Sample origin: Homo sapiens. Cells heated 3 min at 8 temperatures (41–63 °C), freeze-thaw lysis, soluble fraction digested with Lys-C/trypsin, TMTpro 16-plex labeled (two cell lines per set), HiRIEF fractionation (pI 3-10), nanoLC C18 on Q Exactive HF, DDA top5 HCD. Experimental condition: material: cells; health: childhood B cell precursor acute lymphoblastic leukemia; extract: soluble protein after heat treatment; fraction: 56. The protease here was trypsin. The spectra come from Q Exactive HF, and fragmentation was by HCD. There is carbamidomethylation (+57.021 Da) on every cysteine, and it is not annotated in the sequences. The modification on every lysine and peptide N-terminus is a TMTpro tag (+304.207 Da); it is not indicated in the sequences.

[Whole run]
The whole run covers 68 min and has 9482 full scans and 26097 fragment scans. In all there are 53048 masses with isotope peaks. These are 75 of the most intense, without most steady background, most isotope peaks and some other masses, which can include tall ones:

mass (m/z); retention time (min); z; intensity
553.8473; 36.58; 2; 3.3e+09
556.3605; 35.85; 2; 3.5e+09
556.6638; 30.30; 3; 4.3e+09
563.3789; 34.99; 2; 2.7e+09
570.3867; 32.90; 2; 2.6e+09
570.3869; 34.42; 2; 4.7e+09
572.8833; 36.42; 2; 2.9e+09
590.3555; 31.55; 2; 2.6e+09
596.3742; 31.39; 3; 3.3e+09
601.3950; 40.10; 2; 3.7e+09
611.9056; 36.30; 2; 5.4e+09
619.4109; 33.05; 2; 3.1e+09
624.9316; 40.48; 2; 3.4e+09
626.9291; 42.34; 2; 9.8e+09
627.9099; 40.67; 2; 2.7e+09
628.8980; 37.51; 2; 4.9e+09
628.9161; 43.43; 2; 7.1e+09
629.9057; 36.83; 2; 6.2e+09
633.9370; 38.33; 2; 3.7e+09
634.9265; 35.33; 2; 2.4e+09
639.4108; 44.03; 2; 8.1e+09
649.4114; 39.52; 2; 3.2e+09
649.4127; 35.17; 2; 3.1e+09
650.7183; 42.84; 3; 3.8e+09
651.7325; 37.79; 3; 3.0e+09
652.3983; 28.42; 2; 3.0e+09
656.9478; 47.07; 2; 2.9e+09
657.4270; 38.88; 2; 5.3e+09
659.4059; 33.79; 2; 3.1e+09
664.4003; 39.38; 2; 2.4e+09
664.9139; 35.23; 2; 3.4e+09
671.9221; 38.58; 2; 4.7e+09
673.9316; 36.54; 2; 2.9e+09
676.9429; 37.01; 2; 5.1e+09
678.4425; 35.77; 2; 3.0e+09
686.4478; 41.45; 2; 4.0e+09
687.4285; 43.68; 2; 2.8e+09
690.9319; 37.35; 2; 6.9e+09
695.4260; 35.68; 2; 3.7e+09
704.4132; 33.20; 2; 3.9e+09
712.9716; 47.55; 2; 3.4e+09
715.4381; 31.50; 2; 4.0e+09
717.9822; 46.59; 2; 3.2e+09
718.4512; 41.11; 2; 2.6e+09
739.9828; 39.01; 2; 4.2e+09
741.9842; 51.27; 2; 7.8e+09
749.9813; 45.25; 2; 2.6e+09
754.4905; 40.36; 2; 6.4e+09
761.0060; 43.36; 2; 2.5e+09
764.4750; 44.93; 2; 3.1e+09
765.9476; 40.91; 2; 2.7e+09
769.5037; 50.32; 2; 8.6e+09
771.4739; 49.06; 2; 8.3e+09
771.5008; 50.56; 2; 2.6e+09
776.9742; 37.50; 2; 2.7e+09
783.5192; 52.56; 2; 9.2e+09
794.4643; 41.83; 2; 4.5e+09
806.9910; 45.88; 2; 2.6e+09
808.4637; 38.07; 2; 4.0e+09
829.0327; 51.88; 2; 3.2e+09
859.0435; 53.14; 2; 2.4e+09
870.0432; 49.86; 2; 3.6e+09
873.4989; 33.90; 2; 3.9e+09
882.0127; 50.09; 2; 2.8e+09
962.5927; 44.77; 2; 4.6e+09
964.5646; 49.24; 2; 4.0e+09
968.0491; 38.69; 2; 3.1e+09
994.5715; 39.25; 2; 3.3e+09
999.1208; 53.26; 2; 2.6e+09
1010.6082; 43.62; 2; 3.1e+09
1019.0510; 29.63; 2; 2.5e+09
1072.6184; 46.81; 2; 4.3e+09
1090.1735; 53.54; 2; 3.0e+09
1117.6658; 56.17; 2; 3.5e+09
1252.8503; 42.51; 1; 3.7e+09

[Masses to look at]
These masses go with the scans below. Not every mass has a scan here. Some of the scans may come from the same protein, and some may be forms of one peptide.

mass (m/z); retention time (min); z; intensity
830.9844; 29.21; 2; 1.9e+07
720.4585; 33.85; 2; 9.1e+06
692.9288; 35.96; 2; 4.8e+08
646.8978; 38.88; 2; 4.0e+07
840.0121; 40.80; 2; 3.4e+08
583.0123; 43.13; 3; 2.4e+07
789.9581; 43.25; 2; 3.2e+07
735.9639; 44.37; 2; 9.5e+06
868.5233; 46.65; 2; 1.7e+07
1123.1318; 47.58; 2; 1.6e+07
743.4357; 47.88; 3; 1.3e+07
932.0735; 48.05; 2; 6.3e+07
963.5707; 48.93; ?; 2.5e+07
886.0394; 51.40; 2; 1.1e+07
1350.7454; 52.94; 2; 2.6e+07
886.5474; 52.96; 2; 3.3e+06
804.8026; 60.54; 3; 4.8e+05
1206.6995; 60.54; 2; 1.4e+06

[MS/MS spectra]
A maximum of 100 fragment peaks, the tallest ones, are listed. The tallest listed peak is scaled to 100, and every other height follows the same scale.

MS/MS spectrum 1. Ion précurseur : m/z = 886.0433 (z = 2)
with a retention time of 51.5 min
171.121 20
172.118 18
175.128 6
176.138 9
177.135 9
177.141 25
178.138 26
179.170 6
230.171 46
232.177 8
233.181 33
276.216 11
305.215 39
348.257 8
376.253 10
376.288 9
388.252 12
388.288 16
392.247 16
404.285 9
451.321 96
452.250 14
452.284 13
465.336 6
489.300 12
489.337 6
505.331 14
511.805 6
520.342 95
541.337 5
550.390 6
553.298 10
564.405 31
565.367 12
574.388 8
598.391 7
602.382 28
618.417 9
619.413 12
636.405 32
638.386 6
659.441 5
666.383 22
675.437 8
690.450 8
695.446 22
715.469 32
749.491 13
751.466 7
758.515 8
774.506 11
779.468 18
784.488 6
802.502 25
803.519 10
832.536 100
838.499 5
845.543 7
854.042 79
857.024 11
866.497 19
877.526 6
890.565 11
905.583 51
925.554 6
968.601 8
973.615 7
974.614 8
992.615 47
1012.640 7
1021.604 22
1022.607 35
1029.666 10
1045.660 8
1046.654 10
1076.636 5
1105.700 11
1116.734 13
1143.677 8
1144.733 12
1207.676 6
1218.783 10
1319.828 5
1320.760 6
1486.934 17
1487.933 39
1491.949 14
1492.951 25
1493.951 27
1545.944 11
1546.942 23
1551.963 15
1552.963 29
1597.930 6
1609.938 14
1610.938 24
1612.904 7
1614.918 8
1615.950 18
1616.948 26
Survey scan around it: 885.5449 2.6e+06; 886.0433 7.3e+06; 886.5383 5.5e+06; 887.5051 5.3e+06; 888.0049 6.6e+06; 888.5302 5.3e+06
Annotation: 451.321 -> y1 +K | 564.405 -> y2 +L | 695.446 -> y3 +M | 905.583 -> y5 +PL | 992.615 -> y6 +S | 1105.700 -> y7 +I | 1218.783 -> y8 +L | 1319.828 -> y9 +T | 452.250 -> b1 +M(ox) | 553.298 -> b2 +T | 666.383 -> b3 +L | 779.468 -> b4 +I | 866.497 -> b5 +S | 1076.636 -> b7 +PL | 1207.676 -> b8 +M | 1320.760 -> b9 +L | 489.300 -> b2-CH4SO | 602.382 -> b3-CH4SO | 715.469 -> b4-CH4SO | 802.502 -> b5-CH4SO | 1012.640 -> b7-CH4SO | 1143.677 -> b8-CH4SO | 638.386 -> a3 | 838.499 -> a5 | 854.042 -> p-CH4SO^2+ | 877.526 -> p-NH3^2+ | 305.215 -> intact tag
Top hit: M(ox)TLISPLMLK (0.99)
From: Lysine-specific demethylase 4A (KDM4A, O75164)

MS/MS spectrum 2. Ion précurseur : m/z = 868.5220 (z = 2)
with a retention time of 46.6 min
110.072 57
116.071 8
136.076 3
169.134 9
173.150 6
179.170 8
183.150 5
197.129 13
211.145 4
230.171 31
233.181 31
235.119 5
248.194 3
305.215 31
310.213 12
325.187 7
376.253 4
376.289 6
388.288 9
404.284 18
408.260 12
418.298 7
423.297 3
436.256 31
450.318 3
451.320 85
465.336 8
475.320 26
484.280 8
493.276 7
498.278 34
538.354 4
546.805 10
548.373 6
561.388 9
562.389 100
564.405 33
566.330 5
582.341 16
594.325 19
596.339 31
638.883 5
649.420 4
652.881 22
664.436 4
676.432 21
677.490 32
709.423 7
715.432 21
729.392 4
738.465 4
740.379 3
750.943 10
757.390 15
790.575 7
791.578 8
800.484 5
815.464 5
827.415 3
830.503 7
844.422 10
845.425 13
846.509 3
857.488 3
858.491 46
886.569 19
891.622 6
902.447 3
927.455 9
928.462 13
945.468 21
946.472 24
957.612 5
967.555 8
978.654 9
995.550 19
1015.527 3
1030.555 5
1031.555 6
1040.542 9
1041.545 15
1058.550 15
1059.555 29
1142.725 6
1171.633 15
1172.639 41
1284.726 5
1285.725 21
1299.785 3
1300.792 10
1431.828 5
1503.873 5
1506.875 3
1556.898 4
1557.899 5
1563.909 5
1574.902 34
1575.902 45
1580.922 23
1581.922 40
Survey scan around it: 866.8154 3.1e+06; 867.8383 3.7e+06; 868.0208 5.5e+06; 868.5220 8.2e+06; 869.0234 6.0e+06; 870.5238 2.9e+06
Annotation: 451.320 -> y1 +K | 564.405 -> y2 +I | 677.490 -> y3 +L | 790.575 -> y4 +I | 891.622 -> y5 +T | 978.654 -> y6 +S | 1299.785 -> y9 +GTY | 436.256 -> b1 +M | 493.276 -> b2 +G | 594.325 -> b3 +T | 757.390 -> b4 +Y | 844.422 -> b5 +S | 945.468 -> b6 +T | 1058.550 -> b7 +I | 1171.633 -> b8 +L | 1284.726 -> b9 +I | 927.455 -> b6-H2O | 1040.542 -> b7-H2O | 408.260 -> a1 | 566.330 -> a3 | 729.392 -> a4 | 1030.555 -> a7 | 136.076 -> Y immonium | 305.215 -> intact tag | 791.578 -> y4 M+1 | 845.425 -> b5 M+1 | 928.462 -> b6-H2O M+1 | 946.472 -> b6 M+1 | 1031.555 -> a7 M+1 | 1041.545 -> b7-H2O M+1 | 1059.555 -> b7 M+1 | 1172.639 -> b8 M+1 | 1285.725 -> b9 M+1 | 1300.792 -> y9 M+1
Top hit: MGTYSTILIK via the M+1 peak (0.90) / MGTYSTLLIK via the M+1 peak (0.05)
From: Sterile alpha motif domain-containing protein 9 (SAMD9, Q5K651) (or a close relative)

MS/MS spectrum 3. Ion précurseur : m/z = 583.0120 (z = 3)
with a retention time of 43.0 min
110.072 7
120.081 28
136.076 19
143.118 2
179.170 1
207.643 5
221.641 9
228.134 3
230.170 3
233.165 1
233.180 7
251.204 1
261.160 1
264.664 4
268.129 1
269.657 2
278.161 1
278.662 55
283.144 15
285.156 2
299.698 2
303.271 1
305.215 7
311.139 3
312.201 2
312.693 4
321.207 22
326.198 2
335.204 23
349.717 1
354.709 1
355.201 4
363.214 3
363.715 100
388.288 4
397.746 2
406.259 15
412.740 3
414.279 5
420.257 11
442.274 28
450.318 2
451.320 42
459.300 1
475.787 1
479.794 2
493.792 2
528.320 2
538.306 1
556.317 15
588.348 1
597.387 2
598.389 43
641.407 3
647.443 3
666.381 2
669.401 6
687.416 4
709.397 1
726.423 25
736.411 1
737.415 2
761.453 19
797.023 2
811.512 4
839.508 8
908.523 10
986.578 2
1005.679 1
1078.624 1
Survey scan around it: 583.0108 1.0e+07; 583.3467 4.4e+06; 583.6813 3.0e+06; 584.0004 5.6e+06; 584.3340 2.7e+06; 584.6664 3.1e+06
Annotation: 451.320 -> y1 +K | 598.389 -> y2 +F | 299.698 -> y2^2+ | 761.453 -> y3 +Y | 908.523 -> y4 +F | 1078.624 -> y6 +GI | 442.274 -> b1 +H | 221.641 -> b1^2+ | 556.317 -> b2 +N | 278.662 -> b2^2+ | 669.401 -> b3 +L | 335.204 -> b3^2+ | 726.423 -> b4 +G | 363.715 -> b4^2+ | 839.508 -> b5 +I | 420.257 -> b5^2+ | 986.578 -> b6 +F | 493.792 -> b6^2+ | 538.306 -> b2-H2O | 269.657 -> b2-H2O^2+ | 326.198 -> b3-H2O^2+ | 709.397 -> b4-NH3 | 354.709 -> b4-H2O^2+ | 355.201 -> b4-NH3^2+ | 414.279 -> a1 | 528.320 -> a2 | 641.407 -> a3 | 811.512 -> a5 | 228.134 -> int NL | 233.165 -> int IF-CO | 261.160 -> int IF | 283.144 -> int FY-CO | 285.156 -> int NLG | 311.139 -> int FY | 110.072 -> H immonium | 120.081 -> F immonium | 136.076 -> Y immonium | 305.215 -> intact tag
Top hit: HNLGIFYFK (0.99)
From: CCR4-NOT transcription complex subunit 10 (CNOT10, Q9H9A5)

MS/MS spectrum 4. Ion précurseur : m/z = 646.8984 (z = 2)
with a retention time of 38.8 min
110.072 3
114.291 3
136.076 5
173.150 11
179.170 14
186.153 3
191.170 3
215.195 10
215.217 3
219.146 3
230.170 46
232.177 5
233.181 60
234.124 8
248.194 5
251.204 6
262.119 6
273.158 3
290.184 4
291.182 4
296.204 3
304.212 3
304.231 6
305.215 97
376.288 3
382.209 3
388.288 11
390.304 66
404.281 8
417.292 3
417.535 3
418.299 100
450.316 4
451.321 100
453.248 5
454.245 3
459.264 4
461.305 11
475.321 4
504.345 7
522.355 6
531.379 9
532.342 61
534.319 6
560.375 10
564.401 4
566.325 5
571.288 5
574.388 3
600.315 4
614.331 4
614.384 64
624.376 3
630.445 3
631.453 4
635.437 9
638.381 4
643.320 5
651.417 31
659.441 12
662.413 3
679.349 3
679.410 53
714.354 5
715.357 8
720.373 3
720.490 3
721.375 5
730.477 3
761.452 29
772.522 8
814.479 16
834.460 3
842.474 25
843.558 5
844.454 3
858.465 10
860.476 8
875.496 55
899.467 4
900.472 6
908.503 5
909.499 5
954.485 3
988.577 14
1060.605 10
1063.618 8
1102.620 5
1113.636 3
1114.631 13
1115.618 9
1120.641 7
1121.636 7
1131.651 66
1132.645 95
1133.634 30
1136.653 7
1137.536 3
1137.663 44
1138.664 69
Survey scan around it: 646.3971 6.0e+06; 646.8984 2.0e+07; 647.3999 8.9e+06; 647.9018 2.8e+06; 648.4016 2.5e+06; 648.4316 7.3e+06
Annotation: -
Top hit: none found

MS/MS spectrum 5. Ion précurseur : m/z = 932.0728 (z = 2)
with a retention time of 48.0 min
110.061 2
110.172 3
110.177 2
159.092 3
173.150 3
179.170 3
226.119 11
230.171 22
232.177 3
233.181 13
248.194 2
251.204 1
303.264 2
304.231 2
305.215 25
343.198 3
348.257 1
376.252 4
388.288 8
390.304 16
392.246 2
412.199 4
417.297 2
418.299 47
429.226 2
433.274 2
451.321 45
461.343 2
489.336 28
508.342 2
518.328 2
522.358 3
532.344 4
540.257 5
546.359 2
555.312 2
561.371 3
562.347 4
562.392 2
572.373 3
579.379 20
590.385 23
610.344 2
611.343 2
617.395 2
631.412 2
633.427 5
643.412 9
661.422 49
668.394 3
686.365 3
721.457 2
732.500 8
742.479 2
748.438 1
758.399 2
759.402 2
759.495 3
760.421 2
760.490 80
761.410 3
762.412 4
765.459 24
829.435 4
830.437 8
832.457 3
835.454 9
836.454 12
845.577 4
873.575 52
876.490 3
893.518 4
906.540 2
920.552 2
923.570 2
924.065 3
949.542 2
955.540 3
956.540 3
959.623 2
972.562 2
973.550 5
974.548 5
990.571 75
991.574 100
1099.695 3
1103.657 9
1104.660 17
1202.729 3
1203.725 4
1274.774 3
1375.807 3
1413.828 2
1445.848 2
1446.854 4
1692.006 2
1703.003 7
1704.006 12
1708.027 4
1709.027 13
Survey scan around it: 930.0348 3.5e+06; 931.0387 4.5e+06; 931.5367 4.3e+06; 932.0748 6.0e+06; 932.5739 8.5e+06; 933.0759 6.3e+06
Annotation: 451.321 -> y1 +K | 579.379 -> y2 +Q | 765.459 -> y3 +W | 893.518 -> y4 +Q | 990.571 -> y5 +P | 1103.657 -> y6 +I | 1202.729 -> y7 +V | 1445.848 -> y10 +ATA | 418.299 -> b1 +L | 489.336 -> b2 +A | 590.385 -> b3 +T | 661.422 -> b4 +A | 760.490 -> b5 +V | 873.575 -> b6 +I | 561.371 -> y2-H2O | 562.347 -> y2-NH3 | 748.438 -> y3-NH3 | 876.490 -> y4-NH3 | 973.550 -> y5-NH3 | 572.373 -> b3-H2O | 643.412 -> b4-H2O | 742.479 -> b5-H2O | 390.304 -> a1 | 461.343 -> a2 | 562.392 -> a3 | 633.427 -> a4 | 732.500 -> a5 | 845.577 -> a6 | 226.119 -> int PQ | 343.198 -> int ATAV | 412.199 -> int PQW | 540.257 -> int PQWQ | 159.092 -> W immonium | 305.215 -> intact tag | 974.548 -> y5-NH3 M+1
Top hit: LATAVIPQWQK (0.99)
From: Alanine--tRNA ligase, cytoplasmic (AARS1, P49588)

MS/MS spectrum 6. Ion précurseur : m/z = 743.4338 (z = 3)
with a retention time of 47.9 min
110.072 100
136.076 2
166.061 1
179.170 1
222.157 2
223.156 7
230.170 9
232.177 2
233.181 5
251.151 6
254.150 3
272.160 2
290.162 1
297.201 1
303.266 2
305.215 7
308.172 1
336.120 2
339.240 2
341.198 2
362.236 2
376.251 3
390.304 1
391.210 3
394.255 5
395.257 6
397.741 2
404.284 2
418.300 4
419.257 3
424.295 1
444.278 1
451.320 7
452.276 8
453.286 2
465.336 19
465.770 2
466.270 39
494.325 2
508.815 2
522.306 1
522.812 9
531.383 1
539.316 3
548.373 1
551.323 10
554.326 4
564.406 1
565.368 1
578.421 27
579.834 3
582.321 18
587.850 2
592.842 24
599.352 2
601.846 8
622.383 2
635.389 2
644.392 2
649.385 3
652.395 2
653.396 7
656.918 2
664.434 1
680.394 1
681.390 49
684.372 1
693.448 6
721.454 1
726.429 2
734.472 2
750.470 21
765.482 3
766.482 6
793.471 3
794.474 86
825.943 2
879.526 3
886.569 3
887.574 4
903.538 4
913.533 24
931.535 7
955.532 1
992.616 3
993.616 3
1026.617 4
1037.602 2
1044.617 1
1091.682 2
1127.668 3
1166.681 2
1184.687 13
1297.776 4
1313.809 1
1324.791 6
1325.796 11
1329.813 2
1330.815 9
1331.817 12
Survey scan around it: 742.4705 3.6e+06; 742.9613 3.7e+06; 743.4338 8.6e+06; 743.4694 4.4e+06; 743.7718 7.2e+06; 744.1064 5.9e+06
Annotation: -
Top hit: unassigned

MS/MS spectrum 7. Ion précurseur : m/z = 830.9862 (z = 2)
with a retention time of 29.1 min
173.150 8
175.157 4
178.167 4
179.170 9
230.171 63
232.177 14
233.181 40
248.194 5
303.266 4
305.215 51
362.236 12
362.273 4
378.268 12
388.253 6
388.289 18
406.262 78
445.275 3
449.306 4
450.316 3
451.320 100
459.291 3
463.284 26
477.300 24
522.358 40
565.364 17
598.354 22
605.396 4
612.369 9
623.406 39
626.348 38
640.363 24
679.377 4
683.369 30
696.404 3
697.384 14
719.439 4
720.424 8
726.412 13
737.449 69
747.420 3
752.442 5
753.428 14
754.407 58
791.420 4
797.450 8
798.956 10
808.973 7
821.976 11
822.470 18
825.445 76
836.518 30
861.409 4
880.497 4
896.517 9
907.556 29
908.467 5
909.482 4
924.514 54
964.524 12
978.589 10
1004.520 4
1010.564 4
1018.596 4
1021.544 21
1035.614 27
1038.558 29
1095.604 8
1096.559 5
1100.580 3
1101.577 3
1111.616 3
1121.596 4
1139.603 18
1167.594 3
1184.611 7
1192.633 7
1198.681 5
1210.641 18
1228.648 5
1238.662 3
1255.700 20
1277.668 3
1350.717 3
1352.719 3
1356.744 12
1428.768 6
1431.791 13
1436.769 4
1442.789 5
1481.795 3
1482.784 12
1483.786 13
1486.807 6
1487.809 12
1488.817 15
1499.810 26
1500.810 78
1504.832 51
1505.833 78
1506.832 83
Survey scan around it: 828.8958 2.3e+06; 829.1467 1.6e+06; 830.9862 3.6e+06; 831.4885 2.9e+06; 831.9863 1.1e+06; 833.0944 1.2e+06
Annotation: 451.320 -> y1 +K | 522.358 -> y2 +A | 623.406 -> y3 +T | 737.449 -> y4 +N | 836.518 -> y5 +V | 907.556 -> y6 +A | 978.589 -> y7 +A | 1035.614 -> y8 +G | 1198.681 -> y9 +Y | 1255.700 -> y10 +G | 406.262 -> b1 +T | 463.284 -> b2 +G | 626.348 -> b3 +Y | 683.369 -> b4 +G | 754.407 -> b5 +A | 825.445 -> b6 +A | 924.514 -> b7 +V | 1038.558 -> b8 +N | 1139.603 -> b9 +T | 1210.641 -> b10 +A | 605.396 -> y3-H2O | 719.439 -> y4-H2O | 720.424 -> y4-NH3 | 1018.596 -> y8-NH3 | 1238.662 -> y10-NH3 | 445.275 -> b2-H2O | 1121.596 -> b9-H2O | 1192.633 -> b10-H2O | 378.268 -> a1 | 598.354 -> a3 | 726.412 -> a5 | 797.450 -> a6 | 896.517 -> a7 | 1010.564 -> a8 | 821.976 -> p-H2O^2+ | 822.470 -> p-NH3^2+ | 305.215 -> intact tag
Top hit: TGYGAAVNTAK (0.90)
From: Alcohol dehydrogenase class-3 (ADH5, P11766)

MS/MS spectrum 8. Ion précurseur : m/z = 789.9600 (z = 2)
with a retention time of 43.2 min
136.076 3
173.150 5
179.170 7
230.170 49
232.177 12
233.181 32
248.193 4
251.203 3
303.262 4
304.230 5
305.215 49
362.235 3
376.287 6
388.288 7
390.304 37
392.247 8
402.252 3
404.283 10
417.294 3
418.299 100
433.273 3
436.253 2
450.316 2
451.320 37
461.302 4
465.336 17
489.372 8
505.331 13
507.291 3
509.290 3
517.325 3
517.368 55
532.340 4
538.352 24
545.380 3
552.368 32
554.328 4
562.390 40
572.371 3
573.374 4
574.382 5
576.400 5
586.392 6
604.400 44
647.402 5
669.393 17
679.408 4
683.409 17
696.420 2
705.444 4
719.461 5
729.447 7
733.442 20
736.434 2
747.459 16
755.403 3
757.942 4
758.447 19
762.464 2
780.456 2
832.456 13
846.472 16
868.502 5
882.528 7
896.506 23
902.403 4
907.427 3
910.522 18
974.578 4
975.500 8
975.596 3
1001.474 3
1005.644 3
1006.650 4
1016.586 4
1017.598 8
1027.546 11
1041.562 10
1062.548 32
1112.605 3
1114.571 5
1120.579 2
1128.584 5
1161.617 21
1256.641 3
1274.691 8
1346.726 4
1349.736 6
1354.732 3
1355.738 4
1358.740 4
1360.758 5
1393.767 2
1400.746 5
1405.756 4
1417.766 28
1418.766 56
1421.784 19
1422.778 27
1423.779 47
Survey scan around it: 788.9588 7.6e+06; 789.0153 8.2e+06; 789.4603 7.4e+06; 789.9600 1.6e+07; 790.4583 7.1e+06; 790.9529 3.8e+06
Annotation: 451.320 -> y1 +K | 538.352 -> y2 +S | 669.393 -> y3 +M | 832.456 -> y4 +Y | 1062.548 -> y6 +SE(me) | 1161.617 -> y7 +V | 418.299 -> b1 +L | 517.368 -> b2 +V | 604.400 -> b3 +S | 747.459 -> b4 +E(me) | 910.522 -> b5 +Y | 1041.562 -> b6 +M | 1128.584 -> b7 +S | 586.392 -> b3-H2O | 729.447 -> b4-H2O | 390.304 -> a1 | 489.372 -> a2 | 576.400 -> a3 | 719.461 -> a4 | 882.528 -> a5 | 136.076 -> Y immonium | 305.215 -> intact tag
Top hit: LVSE(me)YMSK (0.90)
From: Alcohol dehydrogenase class-3 (ADH5, P11766)

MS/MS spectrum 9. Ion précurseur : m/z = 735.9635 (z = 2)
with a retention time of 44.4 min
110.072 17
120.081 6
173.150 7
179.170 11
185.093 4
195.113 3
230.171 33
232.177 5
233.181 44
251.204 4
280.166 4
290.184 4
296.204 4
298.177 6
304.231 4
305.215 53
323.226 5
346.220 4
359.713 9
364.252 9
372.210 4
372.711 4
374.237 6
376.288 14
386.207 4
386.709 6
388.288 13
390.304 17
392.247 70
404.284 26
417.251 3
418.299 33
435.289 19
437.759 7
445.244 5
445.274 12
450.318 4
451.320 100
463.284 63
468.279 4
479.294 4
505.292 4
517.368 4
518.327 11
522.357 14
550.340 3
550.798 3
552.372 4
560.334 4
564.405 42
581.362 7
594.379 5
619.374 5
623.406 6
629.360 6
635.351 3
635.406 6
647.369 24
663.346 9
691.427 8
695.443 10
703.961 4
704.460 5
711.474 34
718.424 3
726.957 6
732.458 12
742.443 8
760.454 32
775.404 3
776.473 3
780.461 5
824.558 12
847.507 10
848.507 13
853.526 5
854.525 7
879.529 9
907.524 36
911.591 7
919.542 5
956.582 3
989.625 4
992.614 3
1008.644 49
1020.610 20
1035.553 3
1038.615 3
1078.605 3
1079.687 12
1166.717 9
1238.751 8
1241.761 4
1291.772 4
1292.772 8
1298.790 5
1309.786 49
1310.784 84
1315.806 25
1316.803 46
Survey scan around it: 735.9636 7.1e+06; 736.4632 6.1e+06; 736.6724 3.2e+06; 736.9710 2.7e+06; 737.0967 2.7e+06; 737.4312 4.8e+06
Annotation: 451.320 -> y1 +K | 564.405 -> y2 +L | 711.474 -> y3 +F | 824.558 -> y4 +L | 911.591 -> y5 +S | 1008.644 -> y6 +P | 1079.687 -> y7 +A | 392.247 -> b1 +S | 463.284 -> b2 +A | 560.334 -> b3 +P | 647.369 -> b4 +S | 760.454 -> b5 +L | 907.524 -> b6 +F | 1020.610 -> b7 +L | 445.274 -> b2-H2O | 629.360 -> b4-H2O | 742.443 -> b5-H2O | 364.252 -> a1 | 435.289 -> a2 | 619.374 -> a4 | 732.458 -> a5 | 879.529 -> a6 | 992.614 -> a7 | 726.957 -> p-H2O^2+ | 185.093 -> int PS | 280.166 -> int PSL-H2O | 298.177 -> int PSL | 445.244 -> int PSLF | 120.081 -> F immonium | 305.215 -> intact tag
Top hit: SAPSLFLK (0.99)
From: CCR4-NOT transcription complex subunit 10 (CNOT10, Q9H9A5)

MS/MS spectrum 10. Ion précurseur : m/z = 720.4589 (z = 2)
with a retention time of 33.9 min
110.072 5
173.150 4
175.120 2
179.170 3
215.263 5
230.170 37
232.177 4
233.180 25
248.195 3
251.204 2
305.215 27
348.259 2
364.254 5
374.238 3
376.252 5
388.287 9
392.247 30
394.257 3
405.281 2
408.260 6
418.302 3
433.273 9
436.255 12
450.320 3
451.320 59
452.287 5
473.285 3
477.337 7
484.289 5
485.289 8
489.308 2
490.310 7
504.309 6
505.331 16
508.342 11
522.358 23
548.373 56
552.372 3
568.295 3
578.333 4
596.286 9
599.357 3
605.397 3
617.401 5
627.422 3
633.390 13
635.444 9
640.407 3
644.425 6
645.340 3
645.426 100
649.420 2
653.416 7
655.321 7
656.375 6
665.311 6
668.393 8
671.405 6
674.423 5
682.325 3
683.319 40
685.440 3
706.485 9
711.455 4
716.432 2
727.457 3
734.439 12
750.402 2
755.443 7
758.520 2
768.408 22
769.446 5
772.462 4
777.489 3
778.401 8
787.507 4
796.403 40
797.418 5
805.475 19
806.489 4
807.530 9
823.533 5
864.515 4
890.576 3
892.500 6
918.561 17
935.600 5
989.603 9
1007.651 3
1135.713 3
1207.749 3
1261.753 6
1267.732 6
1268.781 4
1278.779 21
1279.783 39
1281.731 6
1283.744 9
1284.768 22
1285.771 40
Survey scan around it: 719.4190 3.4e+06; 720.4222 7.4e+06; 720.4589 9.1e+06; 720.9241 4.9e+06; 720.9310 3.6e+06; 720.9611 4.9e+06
Annotation: 451.320 -> y1 +K | 522.358 -> y2 +A | 635.444 -> y3 +I | 706.485 -> y4 +A | 807.530 -> y5 +T | 392.247 -> b1 +S | 505.331 -> b2 +I | 633.390 -> b3 +Q | 734.439 -> b4 +T | 805.475 -> b5 +A | 918.561 -> b6 +I | 989.603 -> b7 +A | 716.432 -> b4-H2O | 364.254 -> a1 | 477.337 -> a2 | 605.397 -> a3 | 711.455 -> p-H2O^2+ | 305.215 -> intact tag
Top hit: SIQTAIAK (0.99)
From: Sterile alpha motif domain-containing protein 9 (SAMD9, Q5K651)

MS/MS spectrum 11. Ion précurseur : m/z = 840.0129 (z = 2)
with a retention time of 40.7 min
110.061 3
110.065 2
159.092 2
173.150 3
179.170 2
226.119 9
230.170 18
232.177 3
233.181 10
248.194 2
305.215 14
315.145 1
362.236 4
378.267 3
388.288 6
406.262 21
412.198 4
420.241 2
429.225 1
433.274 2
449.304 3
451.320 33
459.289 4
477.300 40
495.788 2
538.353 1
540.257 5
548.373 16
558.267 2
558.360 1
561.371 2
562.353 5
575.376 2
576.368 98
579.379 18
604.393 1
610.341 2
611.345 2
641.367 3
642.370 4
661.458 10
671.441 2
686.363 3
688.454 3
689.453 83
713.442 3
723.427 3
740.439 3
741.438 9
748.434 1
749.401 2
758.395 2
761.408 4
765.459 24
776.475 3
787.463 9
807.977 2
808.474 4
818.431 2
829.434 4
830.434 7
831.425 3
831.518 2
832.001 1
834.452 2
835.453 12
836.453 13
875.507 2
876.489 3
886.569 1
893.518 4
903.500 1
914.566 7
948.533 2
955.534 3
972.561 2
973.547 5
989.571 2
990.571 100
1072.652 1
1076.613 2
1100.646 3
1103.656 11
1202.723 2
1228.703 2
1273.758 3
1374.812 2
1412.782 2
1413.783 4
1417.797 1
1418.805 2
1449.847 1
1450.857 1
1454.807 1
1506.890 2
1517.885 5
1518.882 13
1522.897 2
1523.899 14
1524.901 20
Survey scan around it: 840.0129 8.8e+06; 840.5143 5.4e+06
Compared with scan 5, this peptide measures about 184.12 Da lighter. The peaks in common include that scan's y1, y2, y3, y4, y5, y6 and y7. Moved by the same mass: that scan's b3 to 406.262 (b1 here), b4 to 477.300 (b2 here), b5 to 576.368 (b3 here), b6 to 689.453 (b4 here).
Annotation: 451.320 -> y1 +K | 579.379 -> y2 +Q | 765.459 -> y3 +W | 893.518 -> y4 +Q | 990.571 -> y5 +P | 495.788 -> y5^2+ | 1103.656 -> y6 +I | 1202.723 -> y7 +V | 1273.758 -> y8 +A | 406.262 -> b1 +T | 477.300 -> b2 +A | 576.368 -> b3 +V | 689.453 -> b4 +I | 914.566 -> b6 +PQ | 1100.646 -> b7 +W | 1228.703 -> b8 +Q | 561.371 -> y2-H2O | 562.353 -> y2-NH3 | 748.434 -> y3-NH3 | 875.507 -> y4-H2O | 876.489 -> y4-NH3 | 973.547 -> y5-NH3 | 459.289 -> b2-H2O | 558.360 -> b3-H2O | 671.441 -> b4-H2O | 378.267 -> a1 | 449.304 -> a2 | 548.373 -> a3 | 661.458 -> a4 | 886.569 -> a6 | 1072.652 -> a7 | 226.119 -> int PQ | 315.145 -> int QW | 412.198 -> int PQW | 540.257 -> int PQWQ | 159.092 -> W immonium | 305.215 -> intact tag
Top hit: TAVIPQWQK (0.99)
From: Alanine--tRNA ligase, cytoplasmic (AARS1, P49588)

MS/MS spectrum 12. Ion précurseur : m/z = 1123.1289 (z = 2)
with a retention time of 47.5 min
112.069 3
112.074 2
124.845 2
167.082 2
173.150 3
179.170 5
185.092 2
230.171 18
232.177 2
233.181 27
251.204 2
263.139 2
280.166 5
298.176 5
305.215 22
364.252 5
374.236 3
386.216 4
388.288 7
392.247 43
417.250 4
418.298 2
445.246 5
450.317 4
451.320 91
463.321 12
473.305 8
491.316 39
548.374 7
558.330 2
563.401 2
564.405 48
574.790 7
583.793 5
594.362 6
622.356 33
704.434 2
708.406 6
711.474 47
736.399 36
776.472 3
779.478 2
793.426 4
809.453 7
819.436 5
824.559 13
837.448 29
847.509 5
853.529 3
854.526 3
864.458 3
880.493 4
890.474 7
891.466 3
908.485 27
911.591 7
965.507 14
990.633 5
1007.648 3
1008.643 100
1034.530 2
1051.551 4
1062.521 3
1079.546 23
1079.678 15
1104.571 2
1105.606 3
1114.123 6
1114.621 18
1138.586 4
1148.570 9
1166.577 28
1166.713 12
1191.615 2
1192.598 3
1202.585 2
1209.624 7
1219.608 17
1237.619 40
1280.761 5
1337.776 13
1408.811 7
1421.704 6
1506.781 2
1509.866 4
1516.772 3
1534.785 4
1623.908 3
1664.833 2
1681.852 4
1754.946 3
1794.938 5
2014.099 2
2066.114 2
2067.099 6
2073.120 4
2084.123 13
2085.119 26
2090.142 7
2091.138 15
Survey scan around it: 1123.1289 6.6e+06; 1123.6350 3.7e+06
Compared with scan 9, this peptide measures about 774.33 Da heavier. Shared peaks include scan 9's b1, y1, y2, y3, y4, y5, y6 and y7. Shifted by that mass: scan 9's b2 to 1237.619 (b10 here), b4 to 1421.704 (b12 here), b5 to 1534.785 (b13 here), b6 to 1681.852 (b14 here), b7 to 1794.938 (b15 here).
Annotation: 451.320 -> y1 +K | 564.405 -> y2 +L | 711.474 -> y3 +F | 824.559 -> y4 +L | 911.591 -> y5 +S | 1008.643 -> y6 +P | 1079.678 -> y7 +A | 1166.713 -> y8 +S | 1280.761 -> y9 +N | 1337.776 -> y10 +G | 1408.811 -> y11 +A | 1509.866 -> y12 +T | 1623.908 -> y13 +N | 1754.946 -> y14 +M | 392.247 -> b1 +S | 491.316 -> b2 +V | 622.356 -> b3 +M | 736.399 -> b4 +N | 837.448 -> b5 +T | 908.485 -> b6 +A | 965.507 -> b7 +G | 1079.546 -> b8 +N | 1166.577 -> b9 +S | 1237.619 -> b10 +A | 1421.704 -> b12 +PS | 1534.785 -> b13 +L | 1681.852 -> b14 +F | 1794.938 -> b15 +L | 990.633 -> y6-H2O | 473.305 -> b2-H2O | 819.436 -> b5-H2O | 890.474 -> b6-H2O | 891.466 -> b6-NH3 | 1062.521 -> b8-NH3 | 1148.570 -> b9-H2O | 1219.608 -> b10-H2O | 1516.772 -> b13-H2O | 1664.833 -> b14-NH3 | 364.252 -> a1 | 463.321 -> a2 | 594.362 -> a3 | 708.406 -> a4 | 809.453 -> a5 | 880.493 -> a6 | 1051.551 -> a8 | 1138.586 -> a9 | 1209.624 -> a10 | 1114.123 -> p-H2O^2+ | 1114.621 -> p-NH3^2+ | 167.082 -> int PS-H2O | 185.092 -> int PS | 280.166 -> int PSL-H2O | 298.176 -> int PSL | 445.246 -> int PSLF | 558.330 -> int PSLFL | 305.215 -> intact tag
Top hit: SVMNTAGNSAPSLFLK (0.99)
From: CCR4-NOT transcription complex subunit 10 (CNOT10, Q9H9A5)

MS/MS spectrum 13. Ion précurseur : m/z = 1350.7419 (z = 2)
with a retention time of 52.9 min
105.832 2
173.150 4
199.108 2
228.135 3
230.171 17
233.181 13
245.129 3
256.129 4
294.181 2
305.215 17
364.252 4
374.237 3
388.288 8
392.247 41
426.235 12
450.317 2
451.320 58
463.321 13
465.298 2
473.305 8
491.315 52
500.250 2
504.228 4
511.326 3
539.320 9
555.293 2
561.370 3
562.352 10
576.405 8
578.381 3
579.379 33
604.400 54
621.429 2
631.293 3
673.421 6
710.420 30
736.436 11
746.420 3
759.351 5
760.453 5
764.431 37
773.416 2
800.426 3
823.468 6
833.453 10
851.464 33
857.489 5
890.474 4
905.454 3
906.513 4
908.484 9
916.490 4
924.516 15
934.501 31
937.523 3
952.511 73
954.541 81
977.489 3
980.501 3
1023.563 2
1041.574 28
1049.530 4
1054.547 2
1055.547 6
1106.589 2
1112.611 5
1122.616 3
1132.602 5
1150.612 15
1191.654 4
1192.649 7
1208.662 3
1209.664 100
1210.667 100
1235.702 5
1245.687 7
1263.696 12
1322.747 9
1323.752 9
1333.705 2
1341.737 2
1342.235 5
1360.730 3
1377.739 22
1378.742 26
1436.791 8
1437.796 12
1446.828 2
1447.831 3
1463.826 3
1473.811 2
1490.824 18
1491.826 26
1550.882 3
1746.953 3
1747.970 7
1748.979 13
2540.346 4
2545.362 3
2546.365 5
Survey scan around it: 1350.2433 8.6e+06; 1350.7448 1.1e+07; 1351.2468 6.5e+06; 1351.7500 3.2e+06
Annotation: 451.320 -> y1 +K | 579.379 -> y2 +Q | 710.420 -> y3 +M | 857.489 -> y4 +F | 954.541 -> y5 +P | 1041.574 -> y6 +S | 1112.611 -> y7 +A | 1209.664 -> y8 +P | 1322.747 -> y9 +I | 1436.791 -> y10 +N | 1747.970 -> y13 +PTI | 392.247 -> b1 +S | 491.315 -> b2 +V | 604.400 -> b3 +L | 764.431 -> b4 +C | 851.464 -> b5 +S | 952.511 -> b6 +T | 1150.612 -> b8 +PT | 1263.696 -> b9 +I | 1377.739 -> b10 +N | 1490.824 -> b11 +I | 561.370 -> y2-H2O | 562.352 -> y2-NH3 | 937.523 -> y5-NH3 | 1023.563 -> y6-H2O | 1191.654 -> y8-H2O | 473.305 -> b2-H2O | 746.420 -> b4-H2O | 833.453 -> b5-H2O | 934.501 -> b6-H2O | 1132.602 -> b8-H2O | 1245.687 -> b9-H2O | 364.252 -> a1 | 463.321 -> a2 | 576.405 -> a3 | 736.436 -> a4 | 823.468 -> a5 | 924.516 -> a6 | 1122.616 -> a8 | 1235.702 -> a9 | 1341.737 -> p-NH3^2+ | 199.108 -> int TP | 228.135 -> int IN | 245.129 -> int PF | 256.129 -> int PAS | 426.235 -> int PTIN | 500.250 -> int PASPF | 504.228 -> int PFMQ | 539.320 -> int PTINI | 631.293 -> int PASPFM | 305.215 -> intact tag | 1192.649 -> y8-H2O M+1 | 1210.667 -> y8 M+1 | 1323.752 -> y9 M+1 | 1342.235 -> p-NH3^2+ M+1 | 1378.742 -> b10 M+1 | 1437.796 -> y10 M+1 | 1491.826 -> b11 M+1 | 1748.979 -> y13 M+1
Top hit: SVLCSTPTINIPASPFMQK via the M+1 peak (0.90)
From: Lymphokine-activated killer T-cell-originated protein kinase (PBK, Q96KB5)

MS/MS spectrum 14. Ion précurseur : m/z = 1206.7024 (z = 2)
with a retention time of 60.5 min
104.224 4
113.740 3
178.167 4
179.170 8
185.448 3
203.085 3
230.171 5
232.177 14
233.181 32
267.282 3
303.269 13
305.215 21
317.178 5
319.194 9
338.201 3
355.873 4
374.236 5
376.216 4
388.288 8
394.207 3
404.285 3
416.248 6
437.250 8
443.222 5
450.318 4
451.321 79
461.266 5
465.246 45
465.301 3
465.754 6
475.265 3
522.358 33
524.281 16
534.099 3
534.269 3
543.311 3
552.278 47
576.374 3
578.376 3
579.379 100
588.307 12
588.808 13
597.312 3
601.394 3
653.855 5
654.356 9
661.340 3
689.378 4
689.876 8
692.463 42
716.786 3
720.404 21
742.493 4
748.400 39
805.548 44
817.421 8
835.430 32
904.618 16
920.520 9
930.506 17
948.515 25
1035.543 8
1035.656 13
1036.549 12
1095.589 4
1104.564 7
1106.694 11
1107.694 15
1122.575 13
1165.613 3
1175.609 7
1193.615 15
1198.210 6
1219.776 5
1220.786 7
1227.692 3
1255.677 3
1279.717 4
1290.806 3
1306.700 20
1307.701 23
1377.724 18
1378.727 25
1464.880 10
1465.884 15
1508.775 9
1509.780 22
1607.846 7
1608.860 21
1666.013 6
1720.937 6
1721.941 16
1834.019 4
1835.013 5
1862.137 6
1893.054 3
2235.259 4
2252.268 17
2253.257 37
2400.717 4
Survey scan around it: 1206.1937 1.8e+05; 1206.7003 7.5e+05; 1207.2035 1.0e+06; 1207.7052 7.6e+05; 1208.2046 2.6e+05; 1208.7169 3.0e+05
Annotation: 451.321 -> y1 +K | 522.358 -> y2 +A | 579.379 -> y3 +G | 692.463 -> y4 +L | 805.548 -> y5 +L | 904.618 -> y6 +V | 1035.656 -> y7 +M | 1106.694 -> y8 +A | 1219.776 -> y9 +L | 1290.806 -> y10 +A | 1464.880 -> y12 +SS | 465.246 -> b1 +C | 552.278 -> b2 +S | 748.400 -> b4 +PV | 835.430 -> b5 +S | 948.515 -> b6 +I | 1035.543 -> b7 +S | 1122.575 -> b8 +S | 1193.615 -> b9 +A | 1306.700 -> b10 +L | 1508.775 -> b12 +AM | 1607.846 -> b13 +V | 1720.937 -> b14 +L | 1834.019 -> b15 +L | 534.269 -> b2-H2O | 817.421 -> b5-H2O | 930.506 -> b6-H2O | 1104.564 -> b8-H2O | 1175.609 -> b9-H2O | 437.250 -> a1 | 524.281 -> a2 | 720.404 -> a4 | 920.520 -> a6 | 203.085 -> int AM | 305.215 -> intact tag | 1107.694 -> y8 M+1 | 1307.701 -> b10 M+1 | 1465.884 -> y12 M+1 | 1835.013 -> b15 M+1
Top hit: CSPVSISSALAMVLLGAK (0.99)
From: Serpin B9 (SERPINB9, P50453)

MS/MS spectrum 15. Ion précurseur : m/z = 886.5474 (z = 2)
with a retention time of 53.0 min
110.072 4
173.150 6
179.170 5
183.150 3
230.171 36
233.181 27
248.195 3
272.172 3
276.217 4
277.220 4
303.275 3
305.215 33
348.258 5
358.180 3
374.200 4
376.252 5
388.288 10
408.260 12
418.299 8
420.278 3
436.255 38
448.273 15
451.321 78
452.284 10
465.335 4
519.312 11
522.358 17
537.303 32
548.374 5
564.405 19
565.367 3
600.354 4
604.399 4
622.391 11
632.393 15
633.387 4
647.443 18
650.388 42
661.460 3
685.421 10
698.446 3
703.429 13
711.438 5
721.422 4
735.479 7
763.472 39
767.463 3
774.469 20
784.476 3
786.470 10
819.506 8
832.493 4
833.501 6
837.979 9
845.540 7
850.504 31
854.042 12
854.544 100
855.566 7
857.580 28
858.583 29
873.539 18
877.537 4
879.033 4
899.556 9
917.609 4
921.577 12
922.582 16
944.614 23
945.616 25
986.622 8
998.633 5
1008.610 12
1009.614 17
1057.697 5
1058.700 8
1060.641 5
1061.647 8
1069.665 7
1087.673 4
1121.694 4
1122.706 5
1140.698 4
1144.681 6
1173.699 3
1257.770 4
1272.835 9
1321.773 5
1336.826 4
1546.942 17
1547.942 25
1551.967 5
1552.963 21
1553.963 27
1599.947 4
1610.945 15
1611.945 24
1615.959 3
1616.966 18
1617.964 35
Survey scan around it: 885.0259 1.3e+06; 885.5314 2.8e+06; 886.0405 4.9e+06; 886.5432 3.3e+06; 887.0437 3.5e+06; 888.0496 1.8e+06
Annotation: 451.321 -> y1 +K | 564.405 -> y2 +L | 711.438 -> y3 +M(ox) | 921.577 -> y5 +PL | 1008.610 -> y6 +S | 1121.694 -> y7 +I | 436.255 -> b1 +M | 537.303 -> b2 +T | 650.388 -> b3 +L | 763.472 -> b4 +I | 850.504 -> b5 +S | 1060.641 -> b7 +PL | 647.443 -> y3-CH4SO | 857.580 -> y5-CH4SO | 944.614 -> y6-CH4SO | 1057.697 -> y7-CH4SO | 832.493 -> b5-H2O | 408.260 -> a1 | 622.391 -> a3 | 735.479 -> a4 | 854.042 -> p-CH4SO^2+ | 358.180 -> int PLM(ox) | 305.215 -> intact tag | 833.501 -> b5-H2O M+1 | 854.544 -> p-CH4SO^2+ M+1 | 858.583 -> y5-CH4SO M+1 | 922.582 -> y5 M+1 | 945.616 -> y6-CH4SO M+1 | 1009.614 -> y6 M+1 | 1058.700 -> y7-CH4SO M+1 | 1061.647 -> b7 M+1 | 1122.706 -> y7 M+1
Top hit: MTLISPLM(ox)LK via the M+1 peak (0.90)
From: Lysine-specific demethylase 4A (KDM4A, O75164)

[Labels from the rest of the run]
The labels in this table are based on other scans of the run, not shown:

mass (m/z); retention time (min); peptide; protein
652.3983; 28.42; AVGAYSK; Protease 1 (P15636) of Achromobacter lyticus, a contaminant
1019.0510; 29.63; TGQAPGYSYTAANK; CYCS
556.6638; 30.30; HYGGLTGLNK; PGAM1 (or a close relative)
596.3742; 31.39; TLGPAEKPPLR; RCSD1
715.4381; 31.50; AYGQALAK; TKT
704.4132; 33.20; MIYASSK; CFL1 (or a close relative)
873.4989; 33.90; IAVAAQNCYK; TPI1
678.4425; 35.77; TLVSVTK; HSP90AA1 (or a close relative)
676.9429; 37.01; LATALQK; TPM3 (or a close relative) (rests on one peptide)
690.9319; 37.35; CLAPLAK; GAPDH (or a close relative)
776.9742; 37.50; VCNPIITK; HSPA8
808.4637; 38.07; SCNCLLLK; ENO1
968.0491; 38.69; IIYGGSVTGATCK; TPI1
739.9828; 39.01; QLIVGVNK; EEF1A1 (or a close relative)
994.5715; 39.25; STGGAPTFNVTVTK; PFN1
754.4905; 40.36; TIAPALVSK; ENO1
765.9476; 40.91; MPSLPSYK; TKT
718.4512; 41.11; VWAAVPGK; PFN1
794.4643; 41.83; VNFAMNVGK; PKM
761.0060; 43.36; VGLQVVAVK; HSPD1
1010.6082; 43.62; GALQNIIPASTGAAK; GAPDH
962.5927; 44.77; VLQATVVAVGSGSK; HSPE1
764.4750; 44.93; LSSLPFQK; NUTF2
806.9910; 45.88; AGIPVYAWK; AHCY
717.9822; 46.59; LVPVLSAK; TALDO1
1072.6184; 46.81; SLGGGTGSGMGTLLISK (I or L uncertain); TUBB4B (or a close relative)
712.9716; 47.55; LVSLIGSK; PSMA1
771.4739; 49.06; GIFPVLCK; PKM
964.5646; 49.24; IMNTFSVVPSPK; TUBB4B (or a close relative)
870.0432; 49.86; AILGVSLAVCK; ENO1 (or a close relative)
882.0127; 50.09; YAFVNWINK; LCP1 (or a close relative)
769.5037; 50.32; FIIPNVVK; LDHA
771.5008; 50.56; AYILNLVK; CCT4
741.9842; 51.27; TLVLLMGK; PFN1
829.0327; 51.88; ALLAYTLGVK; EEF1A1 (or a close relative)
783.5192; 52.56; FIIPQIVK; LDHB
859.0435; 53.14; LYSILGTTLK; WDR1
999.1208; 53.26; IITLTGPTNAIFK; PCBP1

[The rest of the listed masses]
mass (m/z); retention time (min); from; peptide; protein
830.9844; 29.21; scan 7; TGYGAAVNTAK; ADH5
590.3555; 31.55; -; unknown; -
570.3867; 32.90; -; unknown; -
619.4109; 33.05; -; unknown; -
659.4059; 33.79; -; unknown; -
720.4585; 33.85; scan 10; SIQTAIAK; SAMD9
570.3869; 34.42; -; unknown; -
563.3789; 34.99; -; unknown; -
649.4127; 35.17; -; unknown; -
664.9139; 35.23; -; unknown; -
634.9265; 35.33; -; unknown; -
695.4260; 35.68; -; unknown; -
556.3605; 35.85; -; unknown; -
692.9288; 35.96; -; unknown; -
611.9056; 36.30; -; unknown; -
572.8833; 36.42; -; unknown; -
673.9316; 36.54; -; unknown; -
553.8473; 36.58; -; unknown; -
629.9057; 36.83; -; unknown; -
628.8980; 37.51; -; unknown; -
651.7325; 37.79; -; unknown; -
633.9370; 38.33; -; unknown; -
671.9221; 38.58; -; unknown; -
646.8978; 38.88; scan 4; unknown; -
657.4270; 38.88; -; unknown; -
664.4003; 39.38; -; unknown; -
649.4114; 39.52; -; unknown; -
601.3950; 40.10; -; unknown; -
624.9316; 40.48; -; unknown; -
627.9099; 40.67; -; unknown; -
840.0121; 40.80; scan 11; TAVIPQWQK; AARS1
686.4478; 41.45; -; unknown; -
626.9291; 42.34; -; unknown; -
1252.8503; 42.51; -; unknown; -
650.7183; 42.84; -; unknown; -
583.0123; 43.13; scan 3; HNLGIFYFK; CNOT10
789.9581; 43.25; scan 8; LVSE(me)YMSK; ADH5
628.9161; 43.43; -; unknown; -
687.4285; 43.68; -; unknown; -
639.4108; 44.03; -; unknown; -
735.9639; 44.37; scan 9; SAPSLFLK; CNOT10
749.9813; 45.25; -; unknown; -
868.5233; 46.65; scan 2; MGTYSTILIK via the M+1 peak; SAMD9 (or a close relative)
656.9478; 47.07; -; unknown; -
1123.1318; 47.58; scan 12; SVMNTAGNSAPSLFLK; CNOT10
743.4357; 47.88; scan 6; unknown; -
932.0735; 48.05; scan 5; LATAVIPQWQK; AARS1
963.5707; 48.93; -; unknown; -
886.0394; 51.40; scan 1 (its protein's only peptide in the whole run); M(ox)TLISPLMLK; KDM4A (rests on one peptide)
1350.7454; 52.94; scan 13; SVLCSTPTINIPASPFMQK via the M+1 peak; PBK
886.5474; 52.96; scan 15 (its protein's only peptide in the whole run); MTLISPLM(ox)LK via the M+1 peak; KDM4A (rests on one peptide)
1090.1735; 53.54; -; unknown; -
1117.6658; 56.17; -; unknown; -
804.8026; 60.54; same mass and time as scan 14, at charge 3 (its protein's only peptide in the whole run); CSPVSISSALAMVLLGAK; SERPINB9 (rests on one peptide)
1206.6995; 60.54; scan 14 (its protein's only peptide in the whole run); CSPVSISSALAMVLLGAK; SERPINB9 (rests on one peptide)

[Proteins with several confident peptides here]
- Scans 2 and 10: 2 peptides of Sterile alpha motif domain-containing protein 9 (SAMD9, Q5K651). These scans cover residues 813-820 and 960-969 of its 1589 residues. 1 of the peptides could also come from a close relative.
- Scans 3, 9 and 12: 3 peptides of CCR4-NOT transcription complex subunit 10 (CNOT10, Q9H9A5). These scans cover residues 241-256 and 309-317 of its 744 residues.
- Scans 5 and 11: 2 peptides of Alanine--tRNA ligase, cytoplasmic (AARS1, P49588). These scans cover residues 802-812 of its 968 residues.
- Scans 7 and 8: 2 peptides of Alcohol dehydrogenase class-3 (ADH5, P11766). These scans cover residues 178-188 and 331-338 of its 374 residues.